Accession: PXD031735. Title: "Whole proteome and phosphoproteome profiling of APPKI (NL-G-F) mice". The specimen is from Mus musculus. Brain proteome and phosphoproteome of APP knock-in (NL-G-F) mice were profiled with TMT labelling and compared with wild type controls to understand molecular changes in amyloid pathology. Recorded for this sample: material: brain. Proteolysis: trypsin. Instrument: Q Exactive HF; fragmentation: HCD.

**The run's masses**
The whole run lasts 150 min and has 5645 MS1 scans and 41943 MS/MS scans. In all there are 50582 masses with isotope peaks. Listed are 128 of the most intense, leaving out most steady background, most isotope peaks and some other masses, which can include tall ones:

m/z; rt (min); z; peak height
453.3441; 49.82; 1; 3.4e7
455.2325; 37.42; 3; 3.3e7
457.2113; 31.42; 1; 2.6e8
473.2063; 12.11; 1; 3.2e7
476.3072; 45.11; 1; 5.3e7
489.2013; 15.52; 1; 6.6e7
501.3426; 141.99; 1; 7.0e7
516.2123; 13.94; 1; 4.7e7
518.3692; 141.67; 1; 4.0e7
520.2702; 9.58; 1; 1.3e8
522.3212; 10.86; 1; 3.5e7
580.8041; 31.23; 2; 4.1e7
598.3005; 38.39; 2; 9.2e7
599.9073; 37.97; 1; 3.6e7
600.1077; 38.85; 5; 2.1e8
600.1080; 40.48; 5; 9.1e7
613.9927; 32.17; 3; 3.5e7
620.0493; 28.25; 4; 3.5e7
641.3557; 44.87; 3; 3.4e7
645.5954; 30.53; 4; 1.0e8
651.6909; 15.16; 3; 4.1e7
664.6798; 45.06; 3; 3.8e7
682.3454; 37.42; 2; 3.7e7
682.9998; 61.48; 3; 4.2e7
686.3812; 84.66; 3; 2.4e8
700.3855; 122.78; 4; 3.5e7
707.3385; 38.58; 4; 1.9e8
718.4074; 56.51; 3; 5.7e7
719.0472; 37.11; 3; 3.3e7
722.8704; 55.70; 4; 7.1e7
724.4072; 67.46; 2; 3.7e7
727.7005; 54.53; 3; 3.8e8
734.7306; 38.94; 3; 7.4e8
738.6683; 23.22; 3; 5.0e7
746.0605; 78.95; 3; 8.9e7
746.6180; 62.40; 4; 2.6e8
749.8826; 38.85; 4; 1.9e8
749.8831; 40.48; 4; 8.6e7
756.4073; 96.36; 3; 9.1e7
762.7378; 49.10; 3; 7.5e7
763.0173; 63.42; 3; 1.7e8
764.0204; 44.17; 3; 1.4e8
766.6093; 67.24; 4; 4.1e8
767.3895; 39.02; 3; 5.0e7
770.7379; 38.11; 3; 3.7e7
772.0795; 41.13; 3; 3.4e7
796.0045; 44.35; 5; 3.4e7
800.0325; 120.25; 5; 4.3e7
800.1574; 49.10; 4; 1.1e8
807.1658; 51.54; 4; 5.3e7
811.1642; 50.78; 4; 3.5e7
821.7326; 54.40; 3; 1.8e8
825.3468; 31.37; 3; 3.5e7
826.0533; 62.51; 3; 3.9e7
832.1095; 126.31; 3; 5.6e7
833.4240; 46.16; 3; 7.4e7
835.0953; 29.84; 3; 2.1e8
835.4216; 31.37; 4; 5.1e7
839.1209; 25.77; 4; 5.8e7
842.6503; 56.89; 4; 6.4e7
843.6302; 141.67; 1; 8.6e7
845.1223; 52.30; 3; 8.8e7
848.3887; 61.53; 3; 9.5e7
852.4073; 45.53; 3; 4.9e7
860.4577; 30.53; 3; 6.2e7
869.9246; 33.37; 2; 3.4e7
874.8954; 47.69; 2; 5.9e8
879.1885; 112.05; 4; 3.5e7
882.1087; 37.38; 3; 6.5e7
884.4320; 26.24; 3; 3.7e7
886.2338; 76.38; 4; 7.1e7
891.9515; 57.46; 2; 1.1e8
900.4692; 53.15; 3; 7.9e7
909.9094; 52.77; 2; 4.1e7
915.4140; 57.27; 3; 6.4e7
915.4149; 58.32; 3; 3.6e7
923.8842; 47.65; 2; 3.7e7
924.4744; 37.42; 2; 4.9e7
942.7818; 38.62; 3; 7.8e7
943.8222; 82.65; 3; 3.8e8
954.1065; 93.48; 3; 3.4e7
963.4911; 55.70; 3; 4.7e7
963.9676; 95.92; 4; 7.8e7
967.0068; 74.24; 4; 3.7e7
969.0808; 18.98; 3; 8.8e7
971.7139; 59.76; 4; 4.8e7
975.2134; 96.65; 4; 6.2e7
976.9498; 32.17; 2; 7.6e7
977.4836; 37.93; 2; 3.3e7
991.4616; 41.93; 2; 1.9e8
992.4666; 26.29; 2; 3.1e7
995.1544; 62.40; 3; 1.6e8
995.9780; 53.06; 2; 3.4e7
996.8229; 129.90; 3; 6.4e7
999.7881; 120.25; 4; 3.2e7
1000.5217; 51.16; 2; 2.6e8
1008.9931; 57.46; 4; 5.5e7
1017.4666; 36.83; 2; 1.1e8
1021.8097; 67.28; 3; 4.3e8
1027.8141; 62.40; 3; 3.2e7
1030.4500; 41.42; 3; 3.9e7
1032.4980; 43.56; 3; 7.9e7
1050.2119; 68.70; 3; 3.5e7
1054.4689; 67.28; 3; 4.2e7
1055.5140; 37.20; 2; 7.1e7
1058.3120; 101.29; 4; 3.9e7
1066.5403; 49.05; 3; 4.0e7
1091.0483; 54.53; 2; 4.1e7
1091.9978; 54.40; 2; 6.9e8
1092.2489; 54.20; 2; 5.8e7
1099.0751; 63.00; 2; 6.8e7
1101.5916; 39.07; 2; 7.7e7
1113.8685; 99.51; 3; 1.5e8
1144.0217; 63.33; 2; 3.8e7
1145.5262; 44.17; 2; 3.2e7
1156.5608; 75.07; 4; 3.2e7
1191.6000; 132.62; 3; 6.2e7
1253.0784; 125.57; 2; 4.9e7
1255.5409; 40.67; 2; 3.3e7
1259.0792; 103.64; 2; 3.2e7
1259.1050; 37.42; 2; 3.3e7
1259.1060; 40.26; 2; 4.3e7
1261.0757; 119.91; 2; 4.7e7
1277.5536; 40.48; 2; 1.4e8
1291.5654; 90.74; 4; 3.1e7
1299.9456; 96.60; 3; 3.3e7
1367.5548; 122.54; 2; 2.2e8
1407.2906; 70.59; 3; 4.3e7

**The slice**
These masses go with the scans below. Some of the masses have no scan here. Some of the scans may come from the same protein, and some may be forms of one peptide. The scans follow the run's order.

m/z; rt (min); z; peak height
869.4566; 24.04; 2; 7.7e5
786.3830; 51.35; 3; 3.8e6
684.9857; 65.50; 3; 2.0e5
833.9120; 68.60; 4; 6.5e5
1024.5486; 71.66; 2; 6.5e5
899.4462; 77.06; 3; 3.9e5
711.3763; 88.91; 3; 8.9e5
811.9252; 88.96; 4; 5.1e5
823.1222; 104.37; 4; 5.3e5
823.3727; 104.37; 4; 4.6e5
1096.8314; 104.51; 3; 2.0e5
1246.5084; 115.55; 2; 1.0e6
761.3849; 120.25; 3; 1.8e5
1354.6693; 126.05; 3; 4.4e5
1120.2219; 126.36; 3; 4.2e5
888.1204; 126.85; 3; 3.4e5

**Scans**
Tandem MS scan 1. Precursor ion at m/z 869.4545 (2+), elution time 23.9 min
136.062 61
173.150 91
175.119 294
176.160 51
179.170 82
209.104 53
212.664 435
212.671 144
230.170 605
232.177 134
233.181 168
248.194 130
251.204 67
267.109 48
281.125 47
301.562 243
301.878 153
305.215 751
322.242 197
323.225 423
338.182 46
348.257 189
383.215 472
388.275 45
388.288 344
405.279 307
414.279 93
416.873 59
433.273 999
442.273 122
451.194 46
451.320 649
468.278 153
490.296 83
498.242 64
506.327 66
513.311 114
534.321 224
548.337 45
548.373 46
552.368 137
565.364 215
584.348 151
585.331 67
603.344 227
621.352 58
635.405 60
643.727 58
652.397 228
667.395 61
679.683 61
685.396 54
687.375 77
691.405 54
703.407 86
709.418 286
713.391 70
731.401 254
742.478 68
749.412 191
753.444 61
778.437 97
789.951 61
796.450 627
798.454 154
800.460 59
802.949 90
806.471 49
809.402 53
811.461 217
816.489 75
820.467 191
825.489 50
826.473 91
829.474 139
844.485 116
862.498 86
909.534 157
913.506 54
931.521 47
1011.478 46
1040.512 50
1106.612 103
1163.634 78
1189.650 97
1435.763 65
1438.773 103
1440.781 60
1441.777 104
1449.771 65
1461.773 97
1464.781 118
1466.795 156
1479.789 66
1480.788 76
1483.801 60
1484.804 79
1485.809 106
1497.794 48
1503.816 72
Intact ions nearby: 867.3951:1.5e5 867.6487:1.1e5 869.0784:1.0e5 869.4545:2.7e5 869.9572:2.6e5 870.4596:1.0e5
First choice: [TMTpro]-QTS[Phospho]QISGSNK[TMTpro] [0.70] / [TMTpro]-QTSQIS[Phospho]GSNK[TMTpro] [0.30]
Same sequence; the site is what is uncertain.
Protein: Adenomatous polyposis coli protein (Apc, Q61315)
Marked peaks (first sequence):
305.215 cleaved tag
405.279 a1
433.273 b1
451.320 y1
506.327 a2
534.321 b2
548.337 y2-NH3
565.364 y2
603.344 b3-H3PO4
652.397 y3
691.405 y4-H2O
709.418 y4
731.401 b4-H3PO4
778.437 y5-H2O
796.450 y5
820.467 precursor-H3PO4++
844.485 b5-H3PO4
909.534 y6
931.521 b6-H3PO4
1011.478 b6-H2O
1106.612 y8-H3PO4

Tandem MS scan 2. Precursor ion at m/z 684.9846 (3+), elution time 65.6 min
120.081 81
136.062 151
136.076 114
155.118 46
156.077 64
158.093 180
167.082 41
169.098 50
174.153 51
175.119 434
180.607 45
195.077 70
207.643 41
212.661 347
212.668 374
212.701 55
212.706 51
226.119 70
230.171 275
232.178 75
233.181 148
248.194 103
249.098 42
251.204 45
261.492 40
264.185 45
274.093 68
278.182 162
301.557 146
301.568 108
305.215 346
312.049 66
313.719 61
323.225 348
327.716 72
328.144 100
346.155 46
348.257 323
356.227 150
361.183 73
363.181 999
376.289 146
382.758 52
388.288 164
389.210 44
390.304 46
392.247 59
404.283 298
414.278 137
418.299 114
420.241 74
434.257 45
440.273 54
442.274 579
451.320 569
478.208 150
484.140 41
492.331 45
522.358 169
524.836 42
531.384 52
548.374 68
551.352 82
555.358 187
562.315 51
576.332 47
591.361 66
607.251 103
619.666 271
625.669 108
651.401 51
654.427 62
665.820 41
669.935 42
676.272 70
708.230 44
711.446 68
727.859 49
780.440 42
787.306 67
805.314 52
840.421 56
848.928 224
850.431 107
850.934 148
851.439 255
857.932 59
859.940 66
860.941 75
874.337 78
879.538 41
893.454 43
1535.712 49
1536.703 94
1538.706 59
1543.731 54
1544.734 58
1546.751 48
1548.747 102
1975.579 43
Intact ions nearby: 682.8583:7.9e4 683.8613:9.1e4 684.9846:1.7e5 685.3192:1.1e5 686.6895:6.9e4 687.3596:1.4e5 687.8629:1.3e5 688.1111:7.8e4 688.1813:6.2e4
First choice: [TMTpro]-VFK[TMTpro]S[Phospho]ES[Phospho]EDGMR [0.99]
Protein: Sodium channel protein type 8 subunit alpha (Scn8a, Q9WTU3)
Marked peaks:
120.081 immonium F
158.093 y1-NH3
175.119 y1
305.215 cleaved tag
346.155 y3-NH3
363.181 y3
376.289 a1
404.283 b1
478.208 y4
492.331 b3++
551.352 b2
591.361 b5-H3PO4++
607.251 y5
676.272 y6-H3PO4
805.314 y7-H3PO4

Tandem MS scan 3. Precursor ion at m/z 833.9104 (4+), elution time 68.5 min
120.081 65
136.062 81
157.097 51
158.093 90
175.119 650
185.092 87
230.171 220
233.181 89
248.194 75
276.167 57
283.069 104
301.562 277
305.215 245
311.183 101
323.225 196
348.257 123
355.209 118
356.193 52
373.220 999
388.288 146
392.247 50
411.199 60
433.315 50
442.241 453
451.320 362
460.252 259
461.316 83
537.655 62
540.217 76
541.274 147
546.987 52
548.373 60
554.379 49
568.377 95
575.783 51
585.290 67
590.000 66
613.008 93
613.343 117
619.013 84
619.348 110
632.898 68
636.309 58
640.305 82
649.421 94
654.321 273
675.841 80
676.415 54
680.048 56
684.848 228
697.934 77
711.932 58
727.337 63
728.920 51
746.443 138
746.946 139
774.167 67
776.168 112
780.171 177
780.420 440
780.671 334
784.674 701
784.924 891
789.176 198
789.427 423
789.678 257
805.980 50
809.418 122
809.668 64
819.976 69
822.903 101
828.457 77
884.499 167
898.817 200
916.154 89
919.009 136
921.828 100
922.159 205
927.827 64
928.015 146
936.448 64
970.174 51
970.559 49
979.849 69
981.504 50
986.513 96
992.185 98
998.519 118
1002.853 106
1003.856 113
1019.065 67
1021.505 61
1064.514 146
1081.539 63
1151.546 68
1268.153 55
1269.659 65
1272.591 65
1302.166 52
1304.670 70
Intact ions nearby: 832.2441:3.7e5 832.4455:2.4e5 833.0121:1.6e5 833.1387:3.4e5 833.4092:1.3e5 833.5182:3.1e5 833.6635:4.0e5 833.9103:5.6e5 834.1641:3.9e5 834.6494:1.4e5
First choice: [TMTpro]-RK[TMTpro]LEESAS[Phospho]FESLSPSSRPDS[Phospho]PTR at M+1 [0.95]
Protein: Adenomatous polyposis coli protein (Apc, Q61315)
Marked peaks:
120.081 immonium F
158.093 y1-NH3
175.119 y1
276.167 y2
305.215 cleaved tag
355.209 y3-H2O
356.193 y3-NH3
373.220 y3
442.241 y4-H3PO4
461.316 b1
540.217 y4
541.274 y10-H3PO4++
568.377 b4++
632.898 b5++
640.305 internal PSSRPD
654.321 y6-H3PO4
676.415 b6++
684.848 y13-H3PO4++
711.932 b7++
746.443 b8-H3PO4++
746.946 b8-H3PO4++ iso1
819.976 b9-H3PO4++
822.903 y15-H3PO4++
884.499 b10-H3PO4++
928.015 b11-H3PO4++
1081.539 y10-H3PO4

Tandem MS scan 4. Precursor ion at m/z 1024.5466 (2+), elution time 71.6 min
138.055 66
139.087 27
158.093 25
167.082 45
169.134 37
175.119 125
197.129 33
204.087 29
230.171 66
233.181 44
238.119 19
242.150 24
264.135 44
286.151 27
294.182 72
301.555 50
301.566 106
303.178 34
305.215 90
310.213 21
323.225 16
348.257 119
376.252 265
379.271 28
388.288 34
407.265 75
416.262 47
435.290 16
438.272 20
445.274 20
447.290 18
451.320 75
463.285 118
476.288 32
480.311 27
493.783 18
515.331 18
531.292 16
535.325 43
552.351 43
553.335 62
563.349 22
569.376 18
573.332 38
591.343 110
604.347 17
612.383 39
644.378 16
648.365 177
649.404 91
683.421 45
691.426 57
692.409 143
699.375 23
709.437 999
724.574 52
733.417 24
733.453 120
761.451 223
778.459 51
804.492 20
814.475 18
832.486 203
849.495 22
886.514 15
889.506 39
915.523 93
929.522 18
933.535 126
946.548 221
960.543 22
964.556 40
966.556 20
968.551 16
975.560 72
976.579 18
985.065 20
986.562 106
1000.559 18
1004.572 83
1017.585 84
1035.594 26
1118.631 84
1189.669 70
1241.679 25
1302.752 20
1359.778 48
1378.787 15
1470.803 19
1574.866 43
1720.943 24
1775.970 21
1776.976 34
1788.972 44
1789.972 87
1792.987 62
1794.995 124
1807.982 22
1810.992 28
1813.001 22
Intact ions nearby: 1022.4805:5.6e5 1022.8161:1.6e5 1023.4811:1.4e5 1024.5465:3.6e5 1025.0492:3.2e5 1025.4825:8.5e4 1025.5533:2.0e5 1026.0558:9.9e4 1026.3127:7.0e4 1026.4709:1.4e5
First choice: [TMTpro]-ASQGLATAPAS[Phospho]PPVLQR [0.99]
Protein: Apical junction component 1 homolog (Ajm1, A2AJA9)
Marked peaks:
158.093 y1-NH3
169.134 internal PV-CO
175.119 y1
197.129 internal PV
242.150 internal LQ
286.151 y2-NH3
294.182 internal PPV
303.178 y2
305.215 cleaved tag
310.213 internal PVL
348.257 a1
376.252 b1
407.265 internal PPVL
416.262 y3
435.290 a2
438.272 internal PVLQ
445.274 b2-H2O
463.285 b2
515.331 y4
535.325 internal PPVLQ
563.349 a3
573.332 b3-H2O
591.343 b3
612.383 y5
648.365 b4
692.409 y6-NH3
709.437 y6
733.453 a5
761.451 b5
778.459 y7-H3PO4
804.492 a6
814.475 b6-H2O
832.486 b6
849.495 y8-H3PO4
915.523 b7-H2O
933.535 b7
946.548 y9-H3PO4
975.560 precursor-H3PO4++
976.579 a8
986.562 b8-H2O
1004.572 b8
1017.585 y10-H3PO4
1118.631 y11-H3PO4
1189.669 y12-H3PO4
1241.679 b11-H3PO4
1302.752 y13-H3PO4
1359.778 y14-H3PO4
1574.866 y16-H3PO4

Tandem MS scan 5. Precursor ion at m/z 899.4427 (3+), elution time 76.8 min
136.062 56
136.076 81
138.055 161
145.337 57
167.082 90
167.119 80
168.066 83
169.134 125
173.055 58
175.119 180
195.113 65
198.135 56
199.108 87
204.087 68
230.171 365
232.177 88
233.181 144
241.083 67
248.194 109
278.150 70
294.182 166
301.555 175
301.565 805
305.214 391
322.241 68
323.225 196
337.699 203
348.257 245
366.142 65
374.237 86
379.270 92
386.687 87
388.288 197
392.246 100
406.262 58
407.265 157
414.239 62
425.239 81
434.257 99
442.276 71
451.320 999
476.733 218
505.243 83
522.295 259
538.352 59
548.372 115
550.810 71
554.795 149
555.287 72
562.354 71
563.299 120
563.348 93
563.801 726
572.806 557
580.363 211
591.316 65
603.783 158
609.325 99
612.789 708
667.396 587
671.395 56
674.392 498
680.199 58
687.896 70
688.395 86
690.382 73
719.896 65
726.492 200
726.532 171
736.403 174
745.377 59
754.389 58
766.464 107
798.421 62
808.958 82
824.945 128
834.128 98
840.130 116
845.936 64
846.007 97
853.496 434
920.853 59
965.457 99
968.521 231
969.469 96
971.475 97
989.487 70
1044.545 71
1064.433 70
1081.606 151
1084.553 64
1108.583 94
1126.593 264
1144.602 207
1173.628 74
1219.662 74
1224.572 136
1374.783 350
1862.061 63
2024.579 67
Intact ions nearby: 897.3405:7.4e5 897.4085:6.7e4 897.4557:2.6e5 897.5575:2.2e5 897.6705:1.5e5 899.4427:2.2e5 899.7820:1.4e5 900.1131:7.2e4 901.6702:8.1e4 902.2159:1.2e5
First choice: [TMTpro]-SGRS[Phospho]PT[Phospho]GNTPPVIDSVSEK[TMTpro] [0.85] / [TMTpro]-S[Phospho]GRSPT[Phospho]GNTPPVIDSVSEK[TMTpro] [0.15]
Same sequence; the site is what is uncertain.
Protein: Adenomatous polyposis coli protein (Apc, Q61315)
Marked peaks (first sequence):
294.182 b3-H2O++
305.214 cleaved tag
337.699 b4-H3PO4++
386.687 b4++
392.246 b1
407.265 internal PPVI
425.239 internal PVID
451.320 y1
476.733 b6-H3PO4++
505.243 b7-H3PO4++
522.295 internal PPVID
562.354 y2-H2O
580.363 y2
609.325 internal PPVIDS
612.789 b9-H3PO4++
667.396 y3
674.392 b4-H3PO4
687.896 y10++
688.395 y10++ iso1
766.464 y4
853.496 y5
968.521 y6
1081.606 y7
1224.572 b9-H3PO4
1374.783 y10

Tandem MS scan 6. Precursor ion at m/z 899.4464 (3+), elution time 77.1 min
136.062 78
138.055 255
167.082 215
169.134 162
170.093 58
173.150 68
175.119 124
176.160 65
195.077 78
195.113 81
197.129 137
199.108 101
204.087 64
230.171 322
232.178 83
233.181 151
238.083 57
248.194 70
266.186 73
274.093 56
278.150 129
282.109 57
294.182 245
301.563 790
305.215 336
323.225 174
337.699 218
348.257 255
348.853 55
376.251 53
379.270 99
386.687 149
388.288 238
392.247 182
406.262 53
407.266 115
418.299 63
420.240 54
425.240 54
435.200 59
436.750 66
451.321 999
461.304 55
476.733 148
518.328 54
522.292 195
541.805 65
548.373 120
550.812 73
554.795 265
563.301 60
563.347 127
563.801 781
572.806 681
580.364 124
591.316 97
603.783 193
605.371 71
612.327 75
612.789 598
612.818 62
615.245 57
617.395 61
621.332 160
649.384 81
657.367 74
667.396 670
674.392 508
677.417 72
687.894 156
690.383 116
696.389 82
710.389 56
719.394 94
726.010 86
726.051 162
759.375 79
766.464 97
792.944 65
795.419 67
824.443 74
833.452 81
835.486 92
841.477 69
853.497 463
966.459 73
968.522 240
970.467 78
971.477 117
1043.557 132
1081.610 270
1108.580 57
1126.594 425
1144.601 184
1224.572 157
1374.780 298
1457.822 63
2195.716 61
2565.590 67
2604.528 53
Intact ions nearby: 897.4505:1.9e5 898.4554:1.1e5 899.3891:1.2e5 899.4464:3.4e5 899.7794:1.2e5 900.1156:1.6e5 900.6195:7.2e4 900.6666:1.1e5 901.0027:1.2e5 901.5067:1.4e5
Same precursor as scan 5 and at about the same time. A modification may sit on another residue here, which would move the fragments between the two sites. Shared peaks include that scan's y2, y3, y4, y5, y6, y7, y10 and y10++.
First choice: [TMTpro]-SGRS[Phospho]PTGNT[Phospho]PPVIDSVSEK[TMTpro] [0.99]
Protein: Adenomatous polyposis coli protein (Apc, Q61315)
Marked peaks:
294.182 b3-H2O++
305.215 cleaved tag
337.699 b4-H3PO4++
386.687 b4++
392.247 b1
407.266 internal PPVI
425.240 internal PVID
436.750 b6-H3PO4++
451.321 y1
476.733 b6-H2O++
522.292 internal PPVID
580.364 y2
605.371 b3
612.789 b9-H3PO4++
649.384 y3-H2O
667.396 y3
674.392 b4-H3PO4
687.894 y10++
759.375 b12-H3PO4++
766.464 y4
835.486 y5-H2O
853.497 y5
968.522 y6
970.467 b6
1043.557 b8-H3PO4
1081.610 y7
1224.572 b9-H3PO4
1374.780 y10
1457.822 y11-H3PO4

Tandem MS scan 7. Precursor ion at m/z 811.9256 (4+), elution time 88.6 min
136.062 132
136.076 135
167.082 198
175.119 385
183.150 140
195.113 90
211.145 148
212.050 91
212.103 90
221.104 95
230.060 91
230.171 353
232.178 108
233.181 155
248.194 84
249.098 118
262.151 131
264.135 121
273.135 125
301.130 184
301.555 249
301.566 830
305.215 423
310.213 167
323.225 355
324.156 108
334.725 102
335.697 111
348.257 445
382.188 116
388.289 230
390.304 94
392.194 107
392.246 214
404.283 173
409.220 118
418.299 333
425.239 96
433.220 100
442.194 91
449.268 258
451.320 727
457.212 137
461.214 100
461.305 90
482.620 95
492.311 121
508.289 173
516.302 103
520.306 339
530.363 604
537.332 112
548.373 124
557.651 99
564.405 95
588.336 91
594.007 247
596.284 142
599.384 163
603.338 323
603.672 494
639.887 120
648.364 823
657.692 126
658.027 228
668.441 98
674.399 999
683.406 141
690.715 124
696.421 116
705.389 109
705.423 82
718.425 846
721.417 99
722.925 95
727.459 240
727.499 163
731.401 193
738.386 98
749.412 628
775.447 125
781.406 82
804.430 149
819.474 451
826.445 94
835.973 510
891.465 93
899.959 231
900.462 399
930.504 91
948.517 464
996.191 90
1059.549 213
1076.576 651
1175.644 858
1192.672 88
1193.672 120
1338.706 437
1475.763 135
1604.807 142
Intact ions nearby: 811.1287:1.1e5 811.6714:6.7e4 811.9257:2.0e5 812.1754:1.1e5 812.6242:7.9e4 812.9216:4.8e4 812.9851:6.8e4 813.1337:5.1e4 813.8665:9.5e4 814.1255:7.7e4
First choice: [TMTpro]-SGAQTPK[TMTpro]S[Phospho]PPEHYVQETPLVFSR at M+1 [0.99]
Protein: Adenomatous polyposis coli protein (Apc, Q61315)
Marked peaks:
136.076 immonium Y
175.119 y1
183.150 internal PL-CO
195.113 internal PP
211.145 internal PL
262.151 y2
273.135 internal HY-CO
301.130 internal HY
305.215 cleaved tag
310.213 internal PLV
324.156 internal PPE
392.194 y3-NH3
392.246 b1
409.220 y3
449.268 b2
461.214 internal PPEH
492.311 a3
508.289 y4
520.306 b3
530.363 internal PK[TMTpro]
639.887 b7++
648.364 b4
674.399 b8-H3PO4++
718.425 y6
721.417 a5
722.925 b9-H3PO4++
731.401 b5-H2O
738.386 y12++
749.412 b5
819.474 y7
835.973 b11-H3PO4++
891.465 internal PK[TMTpro]S[Phospho]PP
899.959 y15++
900.462 y15++ iso1
930.504 y8-H2O
948.517 y8
1059.549 y9-NH3
1076.576 y9
1175.644 y10
1338.706 y11
1475.763 y12
1604.807 y13

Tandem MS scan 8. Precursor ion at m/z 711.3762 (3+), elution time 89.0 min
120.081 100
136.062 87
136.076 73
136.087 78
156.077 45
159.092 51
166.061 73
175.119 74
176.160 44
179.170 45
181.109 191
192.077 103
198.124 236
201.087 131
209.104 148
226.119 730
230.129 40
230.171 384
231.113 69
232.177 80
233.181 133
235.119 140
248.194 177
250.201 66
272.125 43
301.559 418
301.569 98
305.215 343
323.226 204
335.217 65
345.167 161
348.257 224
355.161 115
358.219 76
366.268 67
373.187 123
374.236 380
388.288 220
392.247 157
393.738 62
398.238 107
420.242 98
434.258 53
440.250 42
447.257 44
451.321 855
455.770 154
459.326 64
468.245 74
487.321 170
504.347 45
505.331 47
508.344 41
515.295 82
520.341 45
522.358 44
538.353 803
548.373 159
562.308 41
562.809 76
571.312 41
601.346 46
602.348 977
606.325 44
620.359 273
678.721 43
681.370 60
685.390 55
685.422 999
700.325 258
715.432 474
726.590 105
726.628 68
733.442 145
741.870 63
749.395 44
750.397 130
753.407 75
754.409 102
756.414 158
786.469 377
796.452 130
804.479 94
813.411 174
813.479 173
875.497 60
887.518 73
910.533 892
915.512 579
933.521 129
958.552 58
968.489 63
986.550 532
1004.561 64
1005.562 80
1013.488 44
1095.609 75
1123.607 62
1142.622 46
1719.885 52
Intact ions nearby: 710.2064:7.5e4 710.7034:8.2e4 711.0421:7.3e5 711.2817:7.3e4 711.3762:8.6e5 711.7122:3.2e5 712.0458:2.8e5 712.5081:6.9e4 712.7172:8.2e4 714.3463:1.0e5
First choice: [TMTpro]-S[Phospho]LDIAEAHPQFSK[TMTpro] at M+1 [0.99]
Protein: BR serine/threonine kinase 2 (Brsk2, G3UWV4)
Marked peaks:
120.081 immonium F
181.109 internal AH-CO
198.124 internal PQ-CO
201.087 internal AE
209.104 internal AH
226.119 internal PQ
235.119 internal HP
272.125 internal AEA
305.215 cleaved tag
373.187 internal PQF
398.238 y4-H2O++
447.257 y5-NH3++
451.321 y1
455.770 y5++
487.321 b2-H3PO4
515.295 y6-H2O++
520.341 y2-H2O
538.353 y2
562.308 b8-H3PO4++
562.809 b8-H3PO4++ iso1
602.348 b3-H3PO4
685.422 y3
700.325 b3
715.432 b4-H3PO4
786.469 b5-H3PO4
796.452 y4-NH3
813.411 b4
813.479 y4
910.533 y5
915.512 b6-H3PO4
986.550 b7-H3PO4
1013.488 b6
1123.607 b8-H3PO4

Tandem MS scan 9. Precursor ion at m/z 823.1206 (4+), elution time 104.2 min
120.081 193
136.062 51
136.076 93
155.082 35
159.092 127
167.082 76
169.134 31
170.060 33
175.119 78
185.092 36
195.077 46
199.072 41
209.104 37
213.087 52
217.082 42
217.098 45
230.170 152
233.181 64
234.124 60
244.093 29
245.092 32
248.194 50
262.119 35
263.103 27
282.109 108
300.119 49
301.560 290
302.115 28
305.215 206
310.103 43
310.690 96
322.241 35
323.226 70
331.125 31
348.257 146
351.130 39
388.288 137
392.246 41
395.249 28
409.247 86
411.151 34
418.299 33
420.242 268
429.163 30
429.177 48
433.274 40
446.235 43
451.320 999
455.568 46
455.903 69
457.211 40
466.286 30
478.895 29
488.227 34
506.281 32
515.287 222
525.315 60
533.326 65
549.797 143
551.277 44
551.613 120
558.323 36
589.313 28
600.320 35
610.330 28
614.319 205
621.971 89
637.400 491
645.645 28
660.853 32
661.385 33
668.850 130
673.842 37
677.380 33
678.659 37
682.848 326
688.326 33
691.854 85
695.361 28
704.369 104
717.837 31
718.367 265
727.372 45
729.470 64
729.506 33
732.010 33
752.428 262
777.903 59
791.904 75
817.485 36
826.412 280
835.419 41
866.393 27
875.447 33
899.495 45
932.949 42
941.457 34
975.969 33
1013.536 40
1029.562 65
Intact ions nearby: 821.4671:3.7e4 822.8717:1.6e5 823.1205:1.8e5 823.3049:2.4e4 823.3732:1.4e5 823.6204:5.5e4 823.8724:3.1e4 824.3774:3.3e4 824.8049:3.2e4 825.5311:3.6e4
First choice: [TMTpro]-DLQRPDS[Phospho]EHAFSPDS[Phospho]ENFDWK[TMTpro] at M+1 [0.90] / [TMTpro]-DLQRPDS[Phospho]EHAFS[Phospho]PDSENFDWK[TMTpro] at M+1 [0.10]
Same sequence; the site is what is uncertain.
Protein: a variant or close relative of Adenomatous polyposis coli protein (Apc, Q61315)
Marked peaks (first sequence):
120.081 immonium F
159.092 immonium W
167.082 internal SP-H2O
185.092 internal SP
209.104 internal HA
213.087 internal PD
234.124 internal NF-CO
244.093 internal EN
262.119 internal NF
263.103 internal FD
282.109 internal SPD-H2O
300.119 internal SPD
302.115 internal DW
305.215 cleaved tag
310.690 y2-NH3++
392.246 a1
409.247 b4++
420.242 b1
451.320 y1
488.227 b9+++
506.281 b6-H2O++
515.287 b6++
533.326 b2
549.797 b7-H3PO4++
614.319 b8-H3PO4++
637.400 y2
661.385 b3
682.848 b9-H3PO4++
718.367 b10-H3PO4++
752.428 y3
791.904 b11-H3PO4++
817.485 b4
835.419 b12-H3PO4++
899.495 y4
941.457 b14-H3PO4++
1013.536 y5
1029.562 b6

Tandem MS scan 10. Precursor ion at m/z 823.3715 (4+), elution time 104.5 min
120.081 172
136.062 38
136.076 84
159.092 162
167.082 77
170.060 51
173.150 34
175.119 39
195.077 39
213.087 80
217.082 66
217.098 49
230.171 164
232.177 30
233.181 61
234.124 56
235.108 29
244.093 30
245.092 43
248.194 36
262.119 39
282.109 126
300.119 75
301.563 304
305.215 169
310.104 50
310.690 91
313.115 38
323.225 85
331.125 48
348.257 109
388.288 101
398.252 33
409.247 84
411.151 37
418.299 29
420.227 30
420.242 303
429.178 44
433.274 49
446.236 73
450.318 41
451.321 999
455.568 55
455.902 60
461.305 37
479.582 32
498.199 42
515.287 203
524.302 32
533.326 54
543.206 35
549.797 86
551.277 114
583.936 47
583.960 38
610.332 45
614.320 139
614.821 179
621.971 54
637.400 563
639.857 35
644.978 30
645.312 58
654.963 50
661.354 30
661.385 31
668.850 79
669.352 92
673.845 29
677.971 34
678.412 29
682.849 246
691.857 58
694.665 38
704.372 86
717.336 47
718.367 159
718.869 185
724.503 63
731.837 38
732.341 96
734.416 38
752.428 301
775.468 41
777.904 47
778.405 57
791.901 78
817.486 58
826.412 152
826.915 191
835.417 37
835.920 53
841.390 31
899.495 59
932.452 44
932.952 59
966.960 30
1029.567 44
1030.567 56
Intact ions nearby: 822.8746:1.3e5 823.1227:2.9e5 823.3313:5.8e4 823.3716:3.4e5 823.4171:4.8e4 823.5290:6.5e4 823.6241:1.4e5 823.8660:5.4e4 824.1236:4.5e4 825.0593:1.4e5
First choice: [TMTpro]-DLQRPDS[Phospho]EHAFSPDS[Phospho]ENFDWK[TMTpro] at M+2 [0.55] / [TMTpro]-DLQRPDS[Phospho]EHAFS[Phospho]PDSENFDWK[TMTpro] at M+2 [0.45]
Same sequence; the site is what is uncertain.
Protein: a variant or close relative of Adenomatous polyposis coli protein (Apc, Q61315)
Marked peaks (first sequence):
120.081 immonium F
159.092 immonium W
213.087 internal PD
217.098 internal FS-H2O
234.124 internal NF-CO
235.108 internal FS
244.093 internal EN
262.119 internal NF
282.109 internal SPD-H2O
300.119 internal SPD
305.215 cleaved tag
310.690 y2-NH3++
398.252 internal LQR
409.247 b4++
420.242 b1
451.321 y1
515.287 b6++
533.326 b2
549.797 b7-H3PO4++
614.320 b8-H3PO4++
614.821 b8-H3PO4++ iso1
637.400 y2
661.385 b3
682.849 b9-H3PO4++
718.367 b10-H3PO4++
718.869 b10-H3PO4++ iso1
731.837 b9++
732.341 b9++ iso1
734.416 y3-H2O
752.428 y3
791.901 b11-H3PO4++
817.486 b4
835.417 b12-H3PO4++
835.920 b12-H3PO4++ iso1
899.495 y4
1029.567 b6
1030.567 b6 iso1

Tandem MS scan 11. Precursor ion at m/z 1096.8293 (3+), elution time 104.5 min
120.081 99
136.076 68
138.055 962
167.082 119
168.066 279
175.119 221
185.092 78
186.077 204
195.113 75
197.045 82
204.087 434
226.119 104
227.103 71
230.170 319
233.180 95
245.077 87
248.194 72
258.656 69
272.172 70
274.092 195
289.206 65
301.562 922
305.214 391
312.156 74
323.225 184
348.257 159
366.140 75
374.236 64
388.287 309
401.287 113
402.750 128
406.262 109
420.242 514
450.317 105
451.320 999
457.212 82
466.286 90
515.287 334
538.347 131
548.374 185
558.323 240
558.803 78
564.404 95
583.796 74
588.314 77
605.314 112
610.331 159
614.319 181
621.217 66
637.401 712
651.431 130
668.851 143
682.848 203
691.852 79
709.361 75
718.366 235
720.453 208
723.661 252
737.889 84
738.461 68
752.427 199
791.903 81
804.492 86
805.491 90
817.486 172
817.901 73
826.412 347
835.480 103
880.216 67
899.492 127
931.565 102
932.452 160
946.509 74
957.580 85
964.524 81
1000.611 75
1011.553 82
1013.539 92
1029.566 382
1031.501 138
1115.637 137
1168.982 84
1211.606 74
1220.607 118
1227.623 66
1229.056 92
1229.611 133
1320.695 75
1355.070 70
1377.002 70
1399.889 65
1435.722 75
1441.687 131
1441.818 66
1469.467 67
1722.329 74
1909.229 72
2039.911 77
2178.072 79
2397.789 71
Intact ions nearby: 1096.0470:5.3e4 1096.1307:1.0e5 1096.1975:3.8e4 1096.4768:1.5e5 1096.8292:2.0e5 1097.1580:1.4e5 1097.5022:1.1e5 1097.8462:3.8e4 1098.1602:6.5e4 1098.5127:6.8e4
First choice: [TMTpro]-DLQRPDS[Phospho]EHAFS[Phospho]PDSENFDWK[TMTpro] [0.99]
Protein: a variant or close relative of Adenomatous polyposis coli protein (Apc, Q61315)
Marked peaks:
120.081 immonium F
305.214 cleaved tag
420.242 b1
451.320 y1
515.287 b6++
614.319 b8-H3PO4++
637.401 y2
682.848 b9-H3PO4++
718.366 b10-H3PO4++
752.427 y3
791.903 b11-H3PO4++
817.486 b4
899.492 y4
1011.553 b6-H2O
1013.539 y5
1029.566 b6
1211.606 y7-H2O
1227.623 b8-H3PO4
1229.611 y7
1435.722 b10-H3PO4
1441.687 y9

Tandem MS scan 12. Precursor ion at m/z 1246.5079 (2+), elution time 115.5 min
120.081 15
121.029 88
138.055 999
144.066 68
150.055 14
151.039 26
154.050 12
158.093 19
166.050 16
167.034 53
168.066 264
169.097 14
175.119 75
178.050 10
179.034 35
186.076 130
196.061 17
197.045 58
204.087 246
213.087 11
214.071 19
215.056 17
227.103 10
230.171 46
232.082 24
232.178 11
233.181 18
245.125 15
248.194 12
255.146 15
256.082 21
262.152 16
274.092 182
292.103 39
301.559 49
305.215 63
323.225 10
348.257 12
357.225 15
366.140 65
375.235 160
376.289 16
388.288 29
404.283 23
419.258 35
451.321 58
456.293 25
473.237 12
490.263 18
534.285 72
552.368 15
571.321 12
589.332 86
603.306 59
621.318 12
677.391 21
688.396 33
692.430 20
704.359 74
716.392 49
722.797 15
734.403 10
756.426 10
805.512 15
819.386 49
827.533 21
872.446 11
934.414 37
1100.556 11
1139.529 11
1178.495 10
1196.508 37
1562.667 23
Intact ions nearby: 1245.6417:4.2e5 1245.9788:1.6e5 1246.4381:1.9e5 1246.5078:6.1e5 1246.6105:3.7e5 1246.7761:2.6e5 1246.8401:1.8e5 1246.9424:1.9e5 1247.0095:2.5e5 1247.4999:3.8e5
First choice: [TMTpro]-NDSLS[Phospho]S[Phospho]LDFDDDDVDLSR [0.95]
Protein: Adenomatous polyposis coli protein (Apc, Q61315)
Marked peaks:
120.081 immonium F
158.093 y1-NH3
175.119 y1
245.125 y2-NH3
262.152 y2
305.215 cleaved tag
357.225 y3-H2O
375.235 y3
419.258 b1
473.237 y4-NH3
490.263 y4
534.285 b2
571.321 y5-H2O
589.332 y5
603.306 b3-H2O
621.318 b3
704.359 y6
716.392 b4-H2O
734.403 b4
819.386 y7
934.414 y8
1178.495 y10-H2O
1196.508 y10

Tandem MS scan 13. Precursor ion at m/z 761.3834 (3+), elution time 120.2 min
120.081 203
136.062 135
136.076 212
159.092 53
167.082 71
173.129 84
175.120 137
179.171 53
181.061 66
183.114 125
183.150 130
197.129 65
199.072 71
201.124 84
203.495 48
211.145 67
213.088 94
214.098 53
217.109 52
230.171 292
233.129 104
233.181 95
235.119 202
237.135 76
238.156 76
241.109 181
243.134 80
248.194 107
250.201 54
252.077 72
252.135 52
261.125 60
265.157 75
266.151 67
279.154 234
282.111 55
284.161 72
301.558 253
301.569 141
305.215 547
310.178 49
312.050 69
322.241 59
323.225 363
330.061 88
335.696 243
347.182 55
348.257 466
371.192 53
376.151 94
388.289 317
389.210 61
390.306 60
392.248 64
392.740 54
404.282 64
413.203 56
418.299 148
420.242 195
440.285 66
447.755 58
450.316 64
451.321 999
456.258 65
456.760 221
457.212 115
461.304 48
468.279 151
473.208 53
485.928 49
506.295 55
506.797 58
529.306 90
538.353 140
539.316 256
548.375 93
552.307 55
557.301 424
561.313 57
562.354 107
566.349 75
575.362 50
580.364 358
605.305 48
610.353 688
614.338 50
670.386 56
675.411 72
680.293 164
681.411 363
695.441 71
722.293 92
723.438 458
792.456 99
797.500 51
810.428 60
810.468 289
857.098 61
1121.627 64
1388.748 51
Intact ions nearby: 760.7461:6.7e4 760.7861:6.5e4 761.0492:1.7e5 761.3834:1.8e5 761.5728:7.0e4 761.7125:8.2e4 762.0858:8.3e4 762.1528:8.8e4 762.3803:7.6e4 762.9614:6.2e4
First choice: [TMTpro]-YAALSLS[Phospho]ETS[Phospho]LTEK[TMTpro] at M+1 [0.50] / [TMTpro]-YAALSLS[Phospho]ET[Phospho]SLTEK[TMTpro] at M+1 [0.40] / [TMTpro]-YAALSLSET[Phospho]S[Phospho]LTEK[TMTpro] at M+1 [0.05]
Same sequence; the site is what is uncertain.
Protein: Apical junction component 1 homolog (Ajm1, A2AJA9)
Marked peaks (first sequence):
136.076 immonium Y
305.215 cleaved tag
440.285 a1
451.321 y1
468.279 b1
539.316 b2
562.354 y2-H2O
580.364 y2
610.353 b3
681.411 y3
695.441 a4
723.438 b4
792.456 b5-H2O
810.468 b5
1121.627 b8-H3PO4

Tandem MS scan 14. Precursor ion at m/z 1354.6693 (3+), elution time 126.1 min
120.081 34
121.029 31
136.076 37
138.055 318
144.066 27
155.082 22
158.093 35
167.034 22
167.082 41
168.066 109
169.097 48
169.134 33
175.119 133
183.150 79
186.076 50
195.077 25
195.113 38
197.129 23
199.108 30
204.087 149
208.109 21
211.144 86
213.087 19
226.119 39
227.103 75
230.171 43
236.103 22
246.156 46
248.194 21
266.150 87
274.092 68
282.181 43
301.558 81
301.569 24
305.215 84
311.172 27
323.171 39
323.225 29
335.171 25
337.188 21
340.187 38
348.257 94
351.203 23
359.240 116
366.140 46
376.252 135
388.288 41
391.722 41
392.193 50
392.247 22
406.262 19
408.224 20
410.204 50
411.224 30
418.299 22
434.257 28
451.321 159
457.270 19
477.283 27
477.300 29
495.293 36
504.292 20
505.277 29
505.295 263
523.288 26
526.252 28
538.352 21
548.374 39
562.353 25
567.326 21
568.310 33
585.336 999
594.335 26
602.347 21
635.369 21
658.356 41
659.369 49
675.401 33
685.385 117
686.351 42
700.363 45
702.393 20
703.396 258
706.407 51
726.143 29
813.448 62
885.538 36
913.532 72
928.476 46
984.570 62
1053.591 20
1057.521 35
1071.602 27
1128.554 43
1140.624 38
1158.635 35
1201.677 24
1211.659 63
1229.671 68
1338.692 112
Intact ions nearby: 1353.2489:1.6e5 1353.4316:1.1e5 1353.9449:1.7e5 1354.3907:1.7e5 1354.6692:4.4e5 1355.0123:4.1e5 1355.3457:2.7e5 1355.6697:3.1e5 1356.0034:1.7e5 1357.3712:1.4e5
First choice: [TMTpro]-AEPTPLASSAPPAGSLYSS[Phospho]PVNSSAPLAEDIDPELAR [0.35] / [TMTpro]-AEPTPLASSAPPAGSLYSSPVNSS[Phospho]APLAEDIDPELAR [0.20] / [TMTpro]-AEPTPLASSAPPAGSLYSSPVNS[Phospho]SAPLAEDIDPELAR [0.15] / [TMTpro]-AEPTPLASSAPPAGSLYS[Phospho]SPVNSSAPLAEDIDPELAR [0.10]
Same sequence; the site is what is uncertain.
Protein: Hepatocyte growth factor-regulated tyrosine kinase substrate (Hgs, Q99LI8)
Marked peaks (first sequence):
136.076 immonium Y
158.093 y1-NH3
169.097 internal AP
169.134 internal PV-CO
175.119 y1
183.150 internal PL-CO
195.113 internal PP
197.129 internal PV
199.108 internal PT
211.144 internal PL
213.087 internal DP
226.119 internal PAG
227.103 internal EP
246.156 y2
266.150 internal APP
282.181 internal PLA
305.215 cleaved tag
311.172 internal PVN
323.171 internal PPAG
337.188 internal APPA
340.187 internal PEL
348.257 a1
359.240 y3
376.252 b1
410.204 internal PPAGS
411.224 internal PLAE
477.300 a2
505.295 b2
523.288 internal PPAGSL
526.252 internal PLAED
567.326 y5-H2O
568.310 y5-NH3
585.336 y5
602.347 b3
675.401 a4
685.385 b4-H2O
700.363 y6
703.396 b4
813.448 y7
885.538 a6
913.532 b6
928.476 y8
984.570 b7
1053.591 b8-H2O
1057.521 y9
1071.602 b8
1128.554 y10
1140.624 b9-H2O
1158.635 b9
1201.677 a10
1211.659 b10-H2O
1229.671 b10
1338.692 y12

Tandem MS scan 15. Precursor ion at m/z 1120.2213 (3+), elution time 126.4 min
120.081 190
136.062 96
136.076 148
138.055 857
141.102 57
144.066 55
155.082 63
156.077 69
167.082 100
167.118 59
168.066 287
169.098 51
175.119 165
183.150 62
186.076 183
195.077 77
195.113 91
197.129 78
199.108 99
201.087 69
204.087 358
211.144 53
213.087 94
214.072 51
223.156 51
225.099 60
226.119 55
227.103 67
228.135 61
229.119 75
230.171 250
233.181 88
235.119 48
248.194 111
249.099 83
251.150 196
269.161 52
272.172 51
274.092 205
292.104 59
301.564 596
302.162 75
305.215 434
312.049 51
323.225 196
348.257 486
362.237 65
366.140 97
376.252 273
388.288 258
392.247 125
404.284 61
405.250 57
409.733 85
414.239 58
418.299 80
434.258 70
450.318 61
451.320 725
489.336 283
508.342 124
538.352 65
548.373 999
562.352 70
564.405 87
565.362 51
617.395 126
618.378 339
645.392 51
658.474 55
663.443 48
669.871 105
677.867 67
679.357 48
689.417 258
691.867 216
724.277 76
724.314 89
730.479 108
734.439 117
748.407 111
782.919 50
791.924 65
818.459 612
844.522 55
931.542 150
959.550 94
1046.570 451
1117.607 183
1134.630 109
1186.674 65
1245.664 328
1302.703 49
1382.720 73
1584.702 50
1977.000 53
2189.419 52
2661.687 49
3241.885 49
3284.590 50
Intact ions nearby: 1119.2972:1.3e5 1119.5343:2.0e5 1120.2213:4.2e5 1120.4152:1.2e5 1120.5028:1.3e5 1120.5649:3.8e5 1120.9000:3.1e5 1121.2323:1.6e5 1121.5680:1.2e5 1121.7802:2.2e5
First choice: [TMTpro]-ALEAELDAQHLSETFDNIDNLS[Phospho]PK[TMTpro] [0.90]
Protein: Adenomatous polyposis coli protein (Apc, Q61315)
Marked peaks:
120.081 immonium F
201.087 internal EA
223.156 internal HL-CO
228.135 internal NI
229.119 internal LD
251.150 internal HL
305.215 cleaved tag
348.257 a1
376.252 b1
451.320 y1
489.336 b2
548.373 y2
617.395 y3-H3PO4
618.378 b3
689.417 b4
691.867 b10++
730.479 y4-H3PO4
748.407 b11++
782.919 b12-H2O++
791.924 b12++
818.459 b5
844.522 y5-H3PO4
931.542 b6
959.550 y6-H3PO4
1046.570 b7
1117.607 b8
1186.674 y8-H3PO4
1245.664 b9
1382.720 b10

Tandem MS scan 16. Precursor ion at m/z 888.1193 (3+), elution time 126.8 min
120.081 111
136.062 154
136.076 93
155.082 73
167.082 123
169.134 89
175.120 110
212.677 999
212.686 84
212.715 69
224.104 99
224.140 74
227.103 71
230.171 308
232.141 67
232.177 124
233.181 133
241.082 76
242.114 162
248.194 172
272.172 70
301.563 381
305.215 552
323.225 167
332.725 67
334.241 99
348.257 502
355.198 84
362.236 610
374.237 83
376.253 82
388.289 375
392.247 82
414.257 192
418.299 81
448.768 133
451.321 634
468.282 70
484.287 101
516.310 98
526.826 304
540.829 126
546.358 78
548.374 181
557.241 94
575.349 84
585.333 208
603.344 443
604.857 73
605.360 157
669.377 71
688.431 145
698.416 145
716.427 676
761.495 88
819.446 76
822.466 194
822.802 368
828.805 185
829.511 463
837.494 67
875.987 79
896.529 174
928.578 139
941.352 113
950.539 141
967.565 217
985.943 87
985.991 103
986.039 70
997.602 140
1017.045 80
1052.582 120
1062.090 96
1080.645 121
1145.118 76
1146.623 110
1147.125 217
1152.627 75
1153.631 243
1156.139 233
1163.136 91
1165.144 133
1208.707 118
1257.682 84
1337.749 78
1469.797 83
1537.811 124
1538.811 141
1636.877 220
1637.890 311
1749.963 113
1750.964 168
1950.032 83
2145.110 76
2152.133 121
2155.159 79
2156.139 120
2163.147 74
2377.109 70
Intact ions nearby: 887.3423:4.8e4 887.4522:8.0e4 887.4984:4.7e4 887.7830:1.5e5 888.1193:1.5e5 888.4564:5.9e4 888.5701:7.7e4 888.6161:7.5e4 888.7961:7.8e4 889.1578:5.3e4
First choice: [TMTpro]-GPGSLLVS[Phospho]MEQLAS[Phospho]YGRK[TMTpro] at M+1 [0.99]
Protein: Sodium channel protein type 8 subunit alpha (Scn8a, Q9WTU3)
Marked peaks:
136.076 immonium Y
224.104 internal PGS-H2O
242.114 internal PGS
305.215 cleaved tag
332.725 y3++
334.241 a1
355.198 internal PGSL
362.236 b1
414.257 y4++
448.768 y5-H3PO4++
451.321 y1
468.282 internal PGSLL
484.287 y6-H3PO4++
516.310 b3
540.829 y7-H3PO4++
575.349 a4
585.333 b4-H2O
603.344 b4
604.857 y8-H3PO4++
605.360 y8-H3PO4++ iso1
669.377 y9-H3PO4++
688.431 a5
698.416 b5-H2O
716.427 b5
829.511 b6
896.529 y5-H3PO4
928.578 b7
967.565 y6-H3PO4
997.602 b8-H3PO4
1080.645 y7-H3PO4
1208.707 y8-H3PO4
1257.682 b10-H3PO4
1337.749 y9-H3PO4

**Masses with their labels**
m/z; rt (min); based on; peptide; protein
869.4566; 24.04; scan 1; [TMTpro]-QTS[Phospho]QISGSNK[TMTpro] (site uncertain); Apc
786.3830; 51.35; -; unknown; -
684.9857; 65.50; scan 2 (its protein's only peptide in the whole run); [TMTpro]-VFK[TMTpro]S[Phospho]ES[Phospho]EDGMR; Scn8a (rests on one peptide)
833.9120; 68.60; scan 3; [TMTpro]-RK[TMTpro]LEESAS[Phospho]FESLSPSSRPDS[Phospho]PTR at M+1; Apc
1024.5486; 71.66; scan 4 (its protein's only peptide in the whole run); [TMTpro]-ASQGLATAPAS[Phospho]PPVLQR; Ajm1 (rests on one peptide)
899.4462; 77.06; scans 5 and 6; [TMTpro]-SGRS[Phospho]PTGNT[Phospho]PPVIDSVSEK[TMTpro]; Apc
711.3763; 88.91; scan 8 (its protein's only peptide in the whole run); [TMTpro]-S[Phospho]LDIAEAHPQFSK[TMTpro] at M+1; Brsk2 (rests on one peptide)
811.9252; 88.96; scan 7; [TMTpro]-SGAQTPK[TMTpro]S[Phospho]PPEHYVQETPLVFSR at M+1; Apc
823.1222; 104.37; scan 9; [TMTpro]-DLQRPDS[Phospho]EHAFSPDS[Phospho]ENFDWK[TMTpro] at M+1 (site uncertain); a variant or close relative of Apc
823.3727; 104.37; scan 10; [TMTpro]-DLQRPDS[Phospho]EHAFSPDS[Phospho]ENFDWK[TMTpro] at M+2 (site uncertain); a variant or close relative of Apc
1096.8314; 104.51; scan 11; [TMTpro]-DLQRPDS[Phospho]EHAFS[Phospho]PDSENFDWK[TMTpro]; a variant or close relative of Apc
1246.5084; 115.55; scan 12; [TMTpro]-NDSLS[Phospho]S[Phospho]LDFDDDDVDLSR; Apc
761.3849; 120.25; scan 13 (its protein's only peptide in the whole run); [TMTpro]-YAALSLS[Phospho]ETS[Phospho]LTEK[TMTpro] at M+1 (site uncertain); Ajm1 (rests on one peptide)
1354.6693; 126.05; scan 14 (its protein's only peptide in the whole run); [TMTpro]-AEPTPLASSAPPAGSLYSS[Phospho]PVNSSAPLAEDIDPELAR (site uncertain); Hgs (rests on one peptide)
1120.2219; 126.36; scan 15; [TMTpro]-ALEAELDAQHLSETFDNIDNLS[Phospho]PK[TMTpro]; Apc
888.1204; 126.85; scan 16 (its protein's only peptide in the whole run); [TMTpro]-GPGSLLVS[Phospho]MEQLAS[Phospho]YGRK[TMTpro] at M+1; Scn8a (rests on one peptide)

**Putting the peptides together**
- Scans 1, 3, 5, 6, 7, 9, 10, 11, 12 and 15: 7 peptides of Adenomatous polyposis coli protein (Apc, Q61315) or of its close relatives.
- Scans 2 and 16: 2 peptides of Sodium channel protein type 8 subunit alpha (Scn8a, Q9WTU3). These scans cover residues 515-525 and 675-692 of its 1978 residues.
- Scans 4 and 13: 2 peptides of Apical junction component 1 homolog (Ajm1, A2AJA9). These scans cover residues 99-115 and 503-516 of its 974 residues.